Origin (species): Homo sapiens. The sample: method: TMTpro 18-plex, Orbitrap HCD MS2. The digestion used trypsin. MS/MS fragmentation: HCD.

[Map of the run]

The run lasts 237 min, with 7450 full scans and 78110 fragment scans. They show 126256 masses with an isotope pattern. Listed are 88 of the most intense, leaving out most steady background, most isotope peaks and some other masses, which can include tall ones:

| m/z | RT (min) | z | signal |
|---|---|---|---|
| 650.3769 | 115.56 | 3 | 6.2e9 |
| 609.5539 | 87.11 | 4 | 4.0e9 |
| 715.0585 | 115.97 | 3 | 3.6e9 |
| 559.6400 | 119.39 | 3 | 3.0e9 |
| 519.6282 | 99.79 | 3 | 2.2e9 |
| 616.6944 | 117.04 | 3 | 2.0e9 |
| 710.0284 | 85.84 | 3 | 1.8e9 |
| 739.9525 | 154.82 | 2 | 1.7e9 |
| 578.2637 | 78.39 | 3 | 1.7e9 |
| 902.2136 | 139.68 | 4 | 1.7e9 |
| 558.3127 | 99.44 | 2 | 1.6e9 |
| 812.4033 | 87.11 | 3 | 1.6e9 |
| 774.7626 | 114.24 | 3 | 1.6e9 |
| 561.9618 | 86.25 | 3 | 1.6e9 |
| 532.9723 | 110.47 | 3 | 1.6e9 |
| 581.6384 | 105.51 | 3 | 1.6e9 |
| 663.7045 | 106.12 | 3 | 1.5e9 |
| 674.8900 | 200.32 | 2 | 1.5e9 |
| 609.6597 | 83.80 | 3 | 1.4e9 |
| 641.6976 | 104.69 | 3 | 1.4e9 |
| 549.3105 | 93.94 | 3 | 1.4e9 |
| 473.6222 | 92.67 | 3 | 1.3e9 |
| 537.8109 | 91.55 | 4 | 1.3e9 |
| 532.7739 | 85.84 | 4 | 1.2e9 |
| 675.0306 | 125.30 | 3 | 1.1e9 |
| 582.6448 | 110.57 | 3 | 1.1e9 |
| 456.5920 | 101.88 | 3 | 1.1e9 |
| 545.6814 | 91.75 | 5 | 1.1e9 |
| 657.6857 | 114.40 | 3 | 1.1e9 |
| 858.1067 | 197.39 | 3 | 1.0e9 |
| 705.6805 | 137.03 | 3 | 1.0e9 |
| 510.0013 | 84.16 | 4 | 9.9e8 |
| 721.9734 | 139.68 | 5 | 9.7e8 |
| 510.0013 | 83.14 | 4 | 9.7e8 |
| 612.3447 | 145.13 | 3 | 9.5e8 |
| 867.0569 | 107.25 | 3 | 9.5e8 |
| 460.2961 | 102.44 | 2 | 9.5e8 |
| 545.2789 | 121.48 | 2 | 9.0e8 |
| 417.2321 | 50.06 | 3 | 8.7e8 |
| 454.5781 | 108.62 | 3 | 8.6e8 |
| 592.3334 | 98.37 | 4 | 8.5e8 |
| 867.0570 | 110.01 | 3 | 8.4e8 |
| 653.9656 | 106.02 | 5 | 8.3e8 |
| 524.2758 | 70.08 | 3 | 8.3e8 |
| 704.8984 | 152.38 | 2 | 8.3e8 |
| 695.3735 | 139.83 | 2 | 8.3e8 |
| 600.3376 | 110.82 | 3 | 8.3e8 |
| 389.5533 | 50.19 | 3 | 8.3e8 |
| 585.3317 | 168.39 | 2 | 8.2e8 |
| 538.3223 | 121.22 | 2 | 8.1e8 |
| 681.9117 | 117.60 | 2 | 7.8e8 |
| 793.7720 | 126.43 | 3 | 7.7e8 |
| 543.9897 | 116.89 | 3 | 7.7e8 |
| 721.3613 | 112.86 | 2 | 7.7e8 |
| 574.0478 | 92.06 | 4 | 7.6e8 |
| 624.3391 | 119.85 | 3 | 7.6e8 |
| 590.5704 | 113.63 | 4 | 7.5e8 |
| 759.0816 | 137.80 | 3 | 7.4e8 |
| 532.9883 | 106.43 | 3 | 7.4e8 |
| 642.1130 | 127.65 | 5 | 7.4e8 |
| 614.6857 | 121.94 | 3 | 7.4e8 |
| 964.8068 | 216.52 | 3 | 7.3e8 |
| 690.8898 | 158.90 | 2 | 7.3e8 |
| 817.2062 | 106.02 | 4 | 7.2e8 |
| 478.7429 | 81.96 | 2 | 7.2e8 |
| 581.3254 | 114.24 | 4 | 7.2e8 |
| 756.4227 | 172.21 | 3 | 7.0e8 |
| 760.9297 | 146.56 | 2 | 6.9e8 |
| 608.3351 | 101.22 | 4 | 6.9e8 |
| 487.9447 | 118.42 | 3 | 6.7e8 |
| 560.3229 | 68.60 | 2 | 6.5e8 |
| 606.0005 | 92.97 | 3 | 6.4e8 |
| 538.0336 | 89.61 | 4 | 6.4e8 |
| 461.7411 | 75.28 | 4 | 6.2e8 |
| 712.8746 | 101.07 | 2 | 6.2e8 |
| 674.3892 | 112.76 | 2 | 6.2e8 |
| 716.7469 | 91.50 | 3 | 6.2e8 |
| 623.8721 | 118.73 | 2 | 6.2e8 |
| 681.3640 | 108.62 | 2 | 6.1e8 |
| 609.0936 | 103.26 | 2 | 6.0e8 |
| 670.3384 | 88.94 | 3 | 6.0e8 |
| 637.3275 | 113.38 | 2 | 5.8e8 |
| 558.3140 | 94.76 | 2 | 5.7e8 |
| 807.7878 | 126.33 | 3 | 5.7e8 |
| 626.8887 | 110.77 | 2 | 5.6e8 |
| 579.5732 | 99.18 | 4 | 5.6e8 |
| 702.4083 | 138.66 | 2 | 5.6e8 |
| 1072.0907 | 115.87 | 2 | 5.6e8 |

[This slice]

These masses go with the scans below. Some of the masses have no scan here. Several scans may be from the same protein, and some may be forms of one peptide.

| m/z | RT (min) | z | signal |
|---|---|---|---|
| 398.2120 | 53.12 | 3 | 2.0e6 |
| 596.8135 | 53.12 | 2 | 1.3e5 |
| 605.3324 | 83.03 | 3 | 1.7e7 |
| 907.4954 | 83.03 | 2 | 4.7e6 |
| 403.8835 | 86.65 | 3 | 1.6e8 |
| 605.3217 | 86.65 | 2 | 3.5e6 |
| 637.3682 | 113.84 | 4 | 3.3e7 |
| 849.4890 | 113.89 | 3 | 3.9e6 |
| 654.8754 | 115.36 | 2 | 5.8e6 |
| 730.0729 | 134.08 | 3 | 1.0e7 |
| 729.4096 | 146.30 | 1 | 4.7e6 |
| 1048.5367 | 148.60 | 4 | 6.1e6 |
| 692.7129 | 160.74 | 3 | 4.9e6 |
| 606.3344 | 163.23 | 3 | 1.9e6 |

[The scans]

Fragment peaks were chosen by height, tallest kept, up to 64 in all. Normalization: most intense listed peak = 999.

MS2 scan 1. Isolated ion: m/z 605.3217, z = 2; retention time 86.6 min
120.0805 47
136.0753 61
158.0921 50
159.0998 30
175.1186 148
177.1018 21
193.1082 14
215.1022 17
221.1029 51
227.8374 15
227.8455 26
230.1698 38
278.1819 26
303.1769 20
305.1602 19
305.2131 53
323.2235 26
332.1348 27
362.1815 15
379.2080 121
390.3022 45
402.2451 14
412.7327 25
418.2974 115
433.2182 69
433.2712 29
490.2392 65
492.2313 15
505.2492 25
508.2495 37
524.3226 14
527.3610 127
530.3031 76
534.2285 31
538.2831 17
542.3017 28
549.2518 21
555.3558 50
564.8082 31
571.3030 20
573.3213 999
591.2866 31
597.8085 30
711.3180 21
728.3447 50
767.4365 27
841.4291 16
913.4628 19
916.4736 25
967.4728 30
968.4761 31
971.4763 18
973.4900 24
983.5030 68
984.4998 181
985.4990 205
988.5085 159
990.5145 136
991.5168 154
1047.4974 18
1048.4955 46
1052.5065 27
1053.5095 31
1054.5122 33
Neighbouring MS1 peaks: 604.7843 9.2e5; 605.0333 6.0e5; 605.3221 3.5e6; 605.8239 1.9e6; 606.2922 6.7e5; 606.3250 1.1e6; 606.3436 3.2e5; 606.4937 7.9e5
First choice: [+304.2071]-LHM[+15.9949]EGFR
Conf.: almost certain
From: Protein lin-28 homolog A (LIN28A, Q9H9Z2)
Annotation: 120.0805 Imm-F, 158.0921 y1-NH3, 175.1186 y1, 305.1602 y2-NH3, 305.2131 tag ion, 362.1815 y3-NH3, 379.2080 y3, 390.3022 a1, 418.2974 b1, 490.2392 y4-H2O, 508.2495 y4, 527.3610 a2, 555.3558 b2, 573.3213 prec-CH4SO++, 591.2866 y5-CH4SO, 728.3447 y6-CH4SO, 767.4365 b4-CH4SO

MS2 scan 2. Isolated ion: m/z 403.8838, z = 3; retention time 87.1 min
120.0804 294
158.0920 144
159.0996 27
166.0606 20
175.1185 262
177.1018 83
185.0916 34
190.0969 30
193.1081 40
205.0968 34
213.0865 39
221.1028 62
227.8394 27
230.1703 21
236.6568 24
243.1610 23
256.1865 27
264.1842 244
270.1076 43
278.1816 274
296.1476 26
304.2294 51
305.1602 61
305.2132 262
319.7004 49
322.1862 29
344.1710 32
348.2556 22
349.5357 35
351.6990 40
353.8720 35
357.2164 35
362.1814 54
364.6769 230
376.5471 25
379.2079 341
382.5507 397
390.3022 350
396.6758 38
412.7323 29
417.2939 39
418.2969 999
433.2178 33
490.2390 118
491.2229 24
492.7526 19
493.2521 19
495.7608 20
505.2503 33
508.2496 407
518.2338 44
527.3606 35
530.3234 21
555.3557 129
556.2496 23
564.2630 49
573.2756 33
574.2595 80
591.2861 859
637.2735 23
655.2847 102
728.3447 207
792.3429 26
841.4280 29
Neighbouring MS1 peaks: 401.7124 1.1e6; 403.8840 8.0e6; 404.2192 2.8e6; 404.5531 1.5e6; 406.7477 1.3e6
The same neutral mass as scan 1, in a different charge state and at about the same time. Recurring here: scan 1's b1, b2, y1, y3 and y4.
First choice: [+304.2071]-LHM[+15.9949]EGFR
Conf.: almost certain
From: Protein lin-28 homolog A (LIN28A, Q9H9Z2)
Annotation: 120.0804 Imm-F, 158.0920 y1-NH3, 175.1185 y1, 177.1018 int. GF-CO, 205.0968 int. GF, 278.1816 b2++, 305.1602 y2-NH3, 305.2132 tag ion, 322.1862 y2, 351.6990 b3++, 362.1814 y3-NH3, 364.6769 y6-CH4SO++, 379.2079 y3, 382.5507 prec-CH4SO+++, 390.3022 a1, 396.6758 y6++, 418.2969 b1, 490.2390 y4-H2O, 491.2229 y4-NH3, 508.2496 y4, 527.3606 a2, 555.3557 b2, 591.2861 y5-CH4SO, 637.2735 y5-H2O, 655.2847 y5, 728.3447 y6-CH4SO, 792.3429 y6

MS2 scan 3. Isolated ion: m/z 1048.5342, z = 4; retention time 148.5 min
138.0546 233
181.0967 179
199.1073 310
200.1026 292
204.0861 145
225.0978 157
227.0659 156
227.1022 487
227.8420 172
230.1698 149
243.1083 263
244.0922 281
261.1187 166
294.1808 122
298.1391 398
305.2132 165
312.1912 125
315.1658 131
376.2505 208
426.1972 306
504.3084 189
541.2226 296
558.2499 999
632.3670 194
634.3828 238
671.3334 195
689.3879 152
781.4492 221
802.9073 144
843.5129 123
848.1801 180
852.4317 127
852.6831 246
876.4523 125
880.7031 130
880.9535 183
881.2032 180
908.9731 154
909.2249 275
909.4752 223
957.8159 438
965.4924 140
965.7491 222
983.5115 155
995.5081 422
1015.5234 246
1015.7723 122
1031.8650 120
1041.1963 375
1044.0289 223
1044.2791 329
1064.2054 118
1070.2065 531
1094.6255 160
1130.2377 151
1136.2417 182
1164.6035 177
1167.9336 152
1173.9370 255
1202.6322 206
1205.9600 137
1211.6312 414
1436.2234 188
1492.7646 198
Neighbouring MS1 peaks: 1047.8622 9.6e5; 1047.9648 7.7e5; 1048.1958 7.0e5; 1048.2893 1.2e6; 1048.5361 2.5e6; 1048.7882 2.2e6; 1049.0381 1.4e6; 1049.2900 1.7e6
First choice: [+304.2071]-AQQGPSAQGK[+304.2071]PTYFREEEEEIHSPTLLPEAQN via the M+1 peak
Conf.: highly likely
From: Protein lin-28 homolog A (LIN28A, Q9H9Z2)
Annotation: 181.0967 int. PT-H2O, 199.1073 int. PT, 200.1026 int. AQ, 225.0978 int. HS, 227.1022 int. PE, 243.1083 y2-H2O, 244.0922 y2-NH3, 261.1187 y2, 294.1808 int. PTL-H2O, 298.1391 int. PEA, 305.2132 tag ion, 312.1912 int. PTL, 376.2505 b1, 426.1972 int. PEAQ, 504.3084 b2, 541.2226 y5-NH3, 558.2499 y5, 632.3670 b3, 671.3334 y6, 689.3879 b4, 781.4492 b10++, 957.8159 b20+++, 965.4924 y9-NH3, 995.5081 b21+++, 1041.1963 b22+++, 1044.0289 prec-NH3++++, 1044.2791 prec-NH3++++ isotope, 1070.2065 b23+++, 1136.2417 b25+++, 1173.9370 b26+++, 1211.6312 b27+++, 1436.2234 b20++, 1492.7646 b21++

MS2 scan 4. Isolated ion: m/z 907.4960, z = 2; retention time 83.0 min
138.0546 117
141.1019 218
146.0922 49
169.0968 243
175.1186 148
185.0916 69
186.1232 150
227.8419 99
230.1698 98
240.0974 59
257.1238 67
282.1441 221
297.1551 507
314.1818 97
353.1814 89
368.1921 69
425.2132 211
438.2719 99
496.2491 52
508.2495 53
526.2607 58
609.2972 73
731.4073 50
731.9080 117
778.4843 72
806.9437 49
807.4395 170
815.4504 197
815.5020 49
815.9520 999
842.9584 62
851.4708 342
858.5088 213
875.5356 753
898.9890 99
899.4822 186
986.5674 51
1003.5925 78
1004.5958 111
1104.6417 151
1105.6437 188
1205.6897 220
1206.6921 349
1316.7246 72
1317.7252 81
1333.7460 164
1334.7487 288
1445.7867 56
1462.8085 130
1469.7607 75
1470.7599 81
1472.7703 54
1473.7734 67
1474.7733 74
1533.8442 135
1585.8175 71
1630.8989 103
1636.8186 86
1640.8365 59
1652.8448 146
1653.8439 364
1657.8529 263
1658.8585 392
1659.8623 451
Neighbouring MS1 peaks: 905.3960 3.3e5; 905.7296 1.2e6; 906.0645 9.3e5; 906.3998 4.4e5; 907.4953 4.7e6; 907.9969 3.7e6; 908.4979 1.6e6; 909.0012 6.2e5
First choice: [+42.0106]-AAPAQQTTQPGGGK[+304.2071]R
Conf.: almost certain
From: THUMP domain-containing protein 1 (THUMPD1, Q9NXG2)
Annotation: 175.1186 y1, 185.0916 b2, 282.1441 b3, 297.1551 int. PAQ, 353.1814 b4, 368.1921 int. APAQ, 425.2132 int. PAQQ, 526.2607 int. PAQQT, 609.2972 b6, 731.4073 y11++, 778.4843 y5, 806.9437 y13-NH3++, 815.4504 y13++, 858.5088 y6-NH3, 875.5356 y6, 986.5674 y7-NH3, 1003.5925 y7, 1104.6417 y8, 1105.6437 y8 isotope, 1205.6897 y9, 1316.7246 y10-NH3, 1317.7252 y10-NH3 isotope, 1333.7460 y10

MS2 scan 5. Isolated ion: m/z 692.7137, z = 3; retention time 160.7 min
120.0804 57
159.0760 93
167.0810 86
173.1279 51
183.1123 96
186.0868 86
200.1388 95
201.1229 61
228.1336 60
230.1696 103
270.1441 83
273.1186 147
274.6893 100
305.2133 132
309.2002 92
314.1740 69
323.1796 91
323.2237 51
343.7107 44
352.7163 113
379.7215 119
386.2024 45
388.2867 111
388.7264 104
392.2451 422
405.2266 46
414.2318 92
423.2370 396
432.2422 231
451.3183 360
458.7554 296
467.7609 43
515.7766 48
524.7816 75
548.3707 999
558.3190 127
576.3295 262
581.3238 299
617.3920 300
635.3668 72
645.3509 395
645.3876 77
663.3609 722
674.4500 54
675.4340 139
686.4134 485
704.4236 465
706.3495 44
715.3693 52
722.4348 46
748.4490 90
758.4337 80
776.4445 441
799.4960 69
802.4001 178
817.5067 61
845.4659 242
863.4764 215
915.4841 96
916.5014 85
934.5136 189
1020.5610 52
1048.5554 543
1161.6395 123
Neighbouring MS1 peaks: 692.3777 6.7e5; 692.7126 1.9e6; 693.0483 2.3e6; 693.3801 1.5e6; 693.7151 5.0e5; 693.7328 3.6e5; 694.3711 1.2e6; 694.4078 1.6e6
First choice: [+304.2071]-SPSSLSANIISS[+79.9663]PK[+304.2071]
Conf.: almost certain
From: Ubiquitin carboxyl-terminal hydrolase 32 (USP32, Q8NFA0)
Annotation: 159.0760 int. SA, 173.1279 int. SL-CO, 183.1123 int. SL-H2O, 186.0868 int. AN, 200.1388 int. NI-CO, 201.1229 int. SL, 228.1336 int. NI, 273.1186 int. SAN, 274.6893 y2++, 305.2133 tag ion, 309.2002 y3-H3PO4++, 352.7163 y4-H3PO4++, 386.2024 int. LSAN, 392.2451 b1, 451.3183 y1, 548.3707 y2, 558.3190 b3-H2O, 576.3295 b3, 617.3920 y3-H3PO4, 635.3668 a4, 645.3509 b4-H2O, 663.3609 b4, 704.4236 y4-H3PO4, 715.3693 y3, 748.4490 a5, 758.4337 b5-H2O, 776.4445 b5, 802.4001 y4, 817.5067 y5-H3PO4, 845.4659 b6-H2O, 863.4764 b6, 915.4841 y5, 916.5014 b7-H2O, 934.5136 b7, 1020.5610 a8, 1048.5554 b8, 1161.6395 b9

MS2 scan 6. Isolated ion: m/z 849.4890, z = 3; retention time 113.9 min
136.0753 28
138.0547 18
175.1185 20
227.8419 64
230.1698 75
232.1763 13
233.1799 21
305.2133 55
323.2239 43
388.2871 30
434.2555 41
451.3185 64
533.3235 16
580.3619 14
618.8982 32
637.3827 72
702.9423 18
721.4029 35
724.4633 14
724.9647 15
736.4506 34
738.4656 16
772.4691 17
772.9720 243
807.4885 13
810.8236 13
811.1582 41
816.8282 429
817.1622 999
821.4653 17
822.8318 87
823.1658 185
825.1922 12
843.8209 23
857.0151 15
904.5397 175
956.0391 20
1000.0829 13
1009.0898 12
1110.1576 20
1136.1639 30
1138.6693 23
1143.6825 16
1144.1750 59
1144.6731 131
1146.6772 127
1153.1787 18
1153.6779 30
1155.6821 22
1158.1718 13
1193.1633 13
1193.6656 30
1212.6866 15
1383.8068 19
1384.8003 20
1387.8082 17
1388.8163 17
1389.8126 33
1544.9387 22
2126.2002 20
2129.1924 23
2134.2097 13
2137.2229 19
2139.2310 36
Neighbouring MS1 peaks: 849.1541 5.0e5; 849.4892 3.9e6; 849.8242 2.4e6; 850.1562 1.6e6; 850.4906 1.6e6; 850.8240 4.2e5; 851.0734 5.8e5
First choice: [+304.2071]-EK[+304.2071]LTRPAAS[+79.9663]PAVGEK[+304.2071]
Conf.: almost certain
From: CLK4-associating serine/arginine rich protein (CLASRP, Q8N2M8)
Annotation: 305.2133 tag ion, 434.2555 b1, 451.3185 y1, 580.3619 y2, 618.8982 b5++, 637.3827 y3, 702.9423 b7++, 736.4506 y4, 738.4656 b8++, 772.9720 b9-H3PO4++, 807.4885 y5, 816.8282 prec-H3PO4+++, 817.1622 prec-H3PO4+++ isotope, 857.0151 b11-H3PO4++, 904.5397 y6, 1212.6866 y10-H3PO4, 1544.9387 b9-H3PO4

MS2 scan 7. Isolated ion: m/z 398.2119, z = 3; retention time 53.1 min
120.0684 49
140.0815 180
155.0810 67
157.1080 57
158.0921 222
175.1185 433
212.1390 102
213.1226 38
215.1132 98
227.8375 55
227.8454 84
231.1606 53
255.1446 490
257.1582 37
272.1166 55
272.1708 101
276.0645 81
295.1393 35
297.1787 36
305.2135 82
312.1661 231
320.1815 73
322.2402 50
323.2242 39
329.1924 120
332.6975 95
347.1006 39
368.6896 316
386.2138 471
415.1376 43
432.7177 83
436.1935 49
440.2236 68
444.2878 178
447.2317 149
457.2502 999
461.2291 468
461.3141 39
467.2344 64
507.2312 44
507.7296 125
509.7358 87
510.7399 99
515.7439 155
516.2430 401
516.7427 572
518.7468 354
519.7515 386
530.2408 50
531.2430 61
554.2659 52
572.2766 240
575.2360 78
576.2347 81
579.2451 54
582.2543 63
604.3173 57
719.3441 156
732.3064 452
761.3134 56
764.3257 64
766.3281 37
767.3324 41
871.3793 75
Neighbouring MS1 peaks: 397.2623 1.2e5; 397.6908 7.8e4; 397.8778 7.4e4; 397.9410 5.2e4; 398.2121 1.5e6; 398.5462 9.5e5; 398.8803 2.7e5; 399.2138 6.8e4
First choice: [+304.2071]-RC[+57.0215]DAGGPR
Conf.: almost certain
From: THUMP domain-containing protein 1 (THUMPD1, Q9NXG2)
Annotation: 155.0810 int. GP, 157.1080 y1-H2O, 158.0921 y1-NH3, 175.1185 y1, 231.1606 b1++, 255.1446 y2-NH3, 272.1708 y2, 276.0645 int. C[+57.0215]D, 305.2135 tag ion, 312.1661 y3-NH3, 329.1924 y3, 347.1006 int. C[+57.0215]DA, 368.6896 b3++, 386.2138 y4, 432.7177 b5++, 440.2236 y5-NH3, 457.2502 y5, 461.2291 b6++, 461.3141 b1, 554.2659 y6-H2O, 572.2766 y6, 604.3173 b2-NH3, 719.3441 b3-NH3, 732.3064 y7

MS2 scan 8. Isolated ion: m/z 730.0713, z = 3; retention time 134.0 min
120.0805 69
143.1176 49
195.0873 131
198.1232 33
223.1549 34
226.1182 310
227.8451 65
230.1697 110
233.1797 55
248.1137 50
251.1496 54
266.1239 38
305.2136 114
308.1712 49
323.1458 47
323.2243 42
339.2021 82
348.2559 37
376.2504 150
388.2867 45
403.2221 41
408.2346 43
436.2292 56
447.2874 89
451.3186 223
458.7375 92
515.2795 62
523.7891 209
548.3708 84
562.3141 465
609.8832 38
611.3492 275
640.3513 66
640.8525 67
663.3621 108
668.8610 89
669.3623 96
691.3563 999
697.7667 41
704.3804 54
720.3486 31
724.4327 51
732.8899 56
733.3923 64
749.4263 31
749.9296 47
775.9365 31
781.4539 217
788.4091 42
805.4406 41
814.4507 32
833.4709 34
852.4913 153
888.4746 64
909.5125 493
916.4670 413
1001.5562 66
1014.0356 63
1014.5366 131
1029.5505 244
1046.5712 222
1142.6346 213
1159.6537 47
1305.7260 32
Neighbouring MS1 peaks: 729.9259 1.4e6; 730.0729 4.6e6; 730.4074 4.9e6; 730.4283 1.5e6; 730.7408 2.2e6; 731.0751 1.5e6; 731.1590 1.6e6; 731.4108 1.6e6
First choice: [+304.2071]-AADEPQLLHGAGIC[+57.0215]K[+304.2071]
Conf.: almost certain
From: Protein lin-28 homolog A (LIN28A, Q9H9Z2)
Annotation: 195.0873 int. HG, 198.1232 int. PQ-CO, 223.1549 int. LH-CO, 226.1182 int. PQ, 251.1496 int. LH, 266.1239 int. HGA, 305.2136 tag ion, 308.1712 int. LHG, 323.1458 int. HGAG, 339.2021 int. PQL, 348.2559 a1, 376.2504 b1, 447.2874 b2, 451.3186 y1, 515.2795 y7-NH3++, 523.7891 y7++, 562.3141 b3, 611.3492 y2, 640.3513 b9++, 640.8525 b9++ isotope, 663.3621 a4, 668.8610 b10++, 669.3623 b10++ isotope, 691.3563 b4, 704.3804 b11++, 724.4327 y3, 732.8899 b12++, 733.3923 b12++ isotope, 749.4263 y11++, 749.9296 y11++ isotope, 781.4539 y4, 788.4091 b5, 805.4406 y12-NH3++, 852.4913 y5, 888.4746 a6, 909.5125 y6, 916.4670 b6, 1001.5562 a7, 1029.5505 b7, 1046.5712 y7, 1142.6346 b8, 1159.6537 y8

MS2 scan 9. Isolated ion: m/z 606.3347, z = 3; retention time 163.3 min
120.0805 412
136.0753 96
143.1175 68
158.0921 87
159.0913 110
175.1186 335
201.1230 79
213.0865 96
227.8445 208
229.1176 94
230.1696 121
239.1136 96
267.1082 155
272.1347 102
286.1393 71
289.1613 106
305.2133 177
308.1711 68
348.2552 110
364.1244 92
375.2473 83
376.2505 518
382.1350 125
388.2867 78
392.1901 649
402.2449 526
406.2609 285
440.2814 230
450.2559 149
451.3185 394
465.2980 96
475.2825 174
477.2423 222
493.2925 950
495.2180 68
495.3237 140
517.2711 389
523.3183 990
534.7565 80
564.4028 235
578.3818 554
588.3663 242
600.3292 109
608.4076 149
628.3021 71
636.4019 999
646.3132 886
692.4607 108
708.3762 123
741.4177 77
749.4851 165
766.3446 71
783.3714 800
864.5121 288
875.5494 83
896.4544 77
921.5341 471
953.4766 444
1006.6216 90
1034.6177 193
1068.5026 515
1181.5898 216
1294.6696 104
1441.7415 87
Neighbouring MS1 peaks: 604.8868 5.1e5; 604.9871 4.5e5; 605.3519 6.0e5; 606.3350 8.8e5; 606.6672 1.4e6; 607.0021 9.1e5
First choice: [+304.2071]-AFLLDGLHEDLNR
Conf.: almost certain
From: Ubiquitin carboxyl-terminal hydrolase 32 (USP32, Q8NFA0) (or a close relative)
Annotation: 120.0805 Imm-F, 158.0921 y1-NH3, 175.1186 y1, 201.1230 int. LD-CO, 229.1176 int. LD, 239.1136 int. HE-CO, 267.1082 int. HE, 272.1347 y2-NH3, 286.1393 int. LDG, 289.1613 y2, 305.2133 tag ion, 308.1711 int. GLH, 348.2552 a1, 364.1244 int. HED-H2O, 376.2505 b1, 382.1350 int. HED, 392.1901 y6++, 402.2449 y3, 477.2423 y8++, 495.2180 int. LHED, 495.3237 a2, 517.2711 y4, 523.3183 b2, 534.7565 y9++, 600.3292 prec-H2O+++, 608.4076 a3, 628.3021 y5-H2O, 636.4019 b3, 646.3132 y5, 708.3762 b10++, 749.4851 b4, 766.3446 y6-NH3, 783.3714 y6, 864.5121 b5, 896.4544 y7, 921.5341 b6, 953.4766 y8, 1006.6216 a7, 1034.6177 b7, 1068.5026 y9, 1181.5898 y10, 1294.6696 y11, 1441.7415 y12

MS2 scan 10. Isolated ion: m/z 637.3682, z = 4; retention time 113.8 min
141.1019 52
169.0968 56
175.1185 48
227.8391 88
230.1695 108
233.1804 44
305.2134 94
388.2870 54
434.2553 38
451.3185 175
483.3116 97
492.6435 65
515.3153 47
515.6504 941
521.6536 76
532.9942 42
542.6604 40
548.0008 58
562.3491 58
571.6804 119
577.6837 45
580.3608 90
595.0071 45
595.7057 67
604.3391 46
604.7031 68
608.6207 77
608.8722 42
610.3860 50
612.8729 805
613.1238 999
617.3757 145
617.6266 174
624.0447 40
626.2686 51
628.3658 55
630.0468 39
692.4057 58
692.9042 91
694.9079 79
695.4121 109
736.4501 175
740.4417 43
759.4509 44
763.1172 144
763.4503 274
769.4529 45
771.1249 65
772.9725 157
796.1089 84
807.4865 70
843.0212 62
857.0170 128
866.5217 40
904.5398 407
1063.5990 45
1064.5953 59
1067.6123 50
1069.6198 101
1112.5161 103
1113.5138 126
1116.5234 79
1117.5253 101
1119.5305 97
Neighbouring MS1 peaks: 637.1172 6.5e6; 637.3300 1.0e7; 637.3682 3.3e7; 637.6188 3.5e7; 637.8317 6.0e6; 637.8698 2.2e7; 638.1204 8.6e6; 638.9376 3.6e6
Same neutral mass as scan 6, at another charge and at about the same time. The peaks in common include that scan's b1, y1, y2, y4, y5 and y6.
First choice: [+304.2071]-EK[+304.2071]LTRPAAS[+79.9663]PAVGEK[+304.2071]
Conf.: highly likely
Could also be: [+304.2071]-EK[+304.2071]LT[+79.9663]RPAASPAVGEK[+304.2071] [less likely]
The site of the modification is ambiguous.
From: CLK4-associating serine/arginine rich protein (CLASRP, Q8N2M8)
Annotation under the best match: 305.2134 tag ion, 434.2553 b1, 451.3185 y1, 492.6435 b8+++, 562.3491 y2-H2O, 580.3608 y2, 604.3391 b11+++, 610.3860 b5-NH3++, 612.8729 prec-H3PO4++++, 613.1238 prec-H3PO4++++ isotope, 736.4501 y4, 772.9725 b9-H3PO4++, 807.4865 y5, 857.0170 b11-H3PO4++, 904.5398 y6

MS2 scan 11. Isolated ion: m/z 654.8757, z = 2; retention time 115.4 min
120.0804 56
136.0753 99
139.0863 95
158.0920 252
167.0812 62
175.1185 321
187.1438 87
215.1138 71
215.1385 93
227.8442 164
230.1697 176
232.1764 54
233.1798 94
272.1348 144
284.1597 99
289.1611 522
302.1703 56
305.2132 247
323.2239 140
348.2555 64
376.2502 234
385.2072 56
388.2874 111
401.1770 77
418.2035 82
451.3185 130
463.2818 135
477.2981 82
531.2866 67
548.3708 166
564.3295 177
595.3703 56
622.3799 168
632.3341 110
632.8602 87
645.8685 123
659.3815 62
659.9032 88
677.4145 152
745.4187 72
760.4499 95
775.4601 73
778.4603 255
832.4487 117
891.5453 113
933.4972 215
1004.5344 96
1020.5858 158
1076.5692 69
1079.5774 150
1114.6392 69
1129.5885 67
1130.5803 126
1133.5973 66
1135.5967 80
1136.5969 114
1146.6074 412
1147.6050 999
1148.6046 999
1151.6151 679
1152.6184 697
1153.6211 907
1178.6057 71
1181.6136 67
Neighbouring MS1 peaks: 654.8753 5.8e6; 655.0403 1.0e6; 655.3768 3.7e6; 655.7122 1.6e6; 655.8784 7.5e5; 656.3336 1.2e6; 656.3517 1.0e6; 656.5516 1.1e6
First choice: [+304.2071]-ATSLTLEGGR
Conf.: almost certain
From: Ubiquitin carboxyl-terminal hydrolase 32 (USP32, Q8NFA0)
Annotation: 158.0920 y1-NH3, 175.1185 y1, 215.1138 y2-NH3, 272.1348 y3-NH3, 284.1597 int. TSL-H2O, 289.1611 y3, 302.1703 int. TSL, 305.2132 tag ion, 348.2555 a1, 376.2502 b1, 401.1770 y4-NH3, 418.2035 y4, 477.2981 b2, 531.2866 y5, 564.3295 b3, 632.3341 y6, 645.8685 prec-H2O++, 677.4145 b4, 745.4187 y7, 760.4499 b5-H2O, 778.4603 b5, 832.4487 y8, 891.5453 b6, 933.4972 y9, 1020.5858 b7

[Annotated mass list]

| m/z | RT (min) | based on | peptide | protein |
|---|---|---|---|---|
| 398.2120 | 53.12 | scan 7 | [+304.2071]-RC[+57.0215]DAGGPR | THUMPD1 |
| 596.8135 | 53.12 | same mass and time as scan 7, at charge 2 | [+304.2071]-RC[+57.0215]DAGGPR | THUMPD1 |
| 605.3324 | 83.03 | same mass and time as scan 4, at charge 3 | [+42.0106]-AAPAQQTTQPGGGK[+304.2071]R | THUMPD1 |
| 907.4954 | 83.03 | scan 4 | [+42.0106]-AAPAQQTTQPGGGK[+304.2071]R | THUMPD1 |
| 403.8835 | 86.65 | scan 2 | [+304.2071]-LHM[+15.9949]EGFR | LIN28A |
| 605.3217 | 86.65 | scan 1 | [+304.2071]-LHM[+15.9949]EGFR | LIN28A |
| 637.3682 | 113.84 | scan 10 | [+304.2071]-EK[+304.2071]LTRPAAS[+79.9663]PAVGEK[+304.2071] (site uncertain) | CLASRP |
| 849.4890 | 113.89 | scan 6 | [+304.2071]-EK[+304.2071]LTRPAAS[+79.9663]PAVGEK[+304.2071] | CLASRP |
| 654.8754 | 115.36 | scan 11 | [+304.2071]-ATSLTLEGGR | USP32 |
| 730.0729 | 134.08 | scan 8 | [+304.2071]-AADEPQLLHGAGIC[+57.0215]K[+304.2071] | LIN28A |
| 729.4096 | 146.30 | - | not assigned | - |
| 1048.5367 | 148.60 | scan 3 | [+304.2071]-AQQGPSAQGK[+304.2071]PTYFREEEEEIHSPTLLPEAQN via the M+1 peak | LIN28A |
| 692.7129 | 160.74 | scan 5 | [+304.2071]-SPSSLSANIISS[+79.9663]PK[+304.2071] | USP32 |
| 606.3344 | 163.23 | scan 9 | [+304.2071]-AFLLDGLHEDLNR | USP32 (or a close relative) |

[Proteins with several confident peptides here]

- Scans 1, 2, 3 and 8: 3 peptides of Protein lin-28 homolog A (LIN28A, Q9H9Z2). These scans cover residues 31-45, 79-85 and 178-209 of its 209 residues.
- Scans 4 and 7: 2 peptides of THUMP domain-containing protein 1 (THUMPD1, Q9NXG2). These scans cover residues 2-16 and 30-37 of its 353 residues.
- Scans 5, 9 and 11: 3 peptides of Ubiquitin carboxyl-terminal hydrolase 32 (USP32, Q8NFA0). These scans cover residues 537-546, 831-843 and 1361-1374 of its 1604 residues. 1 of the peptides could also come from a close relative.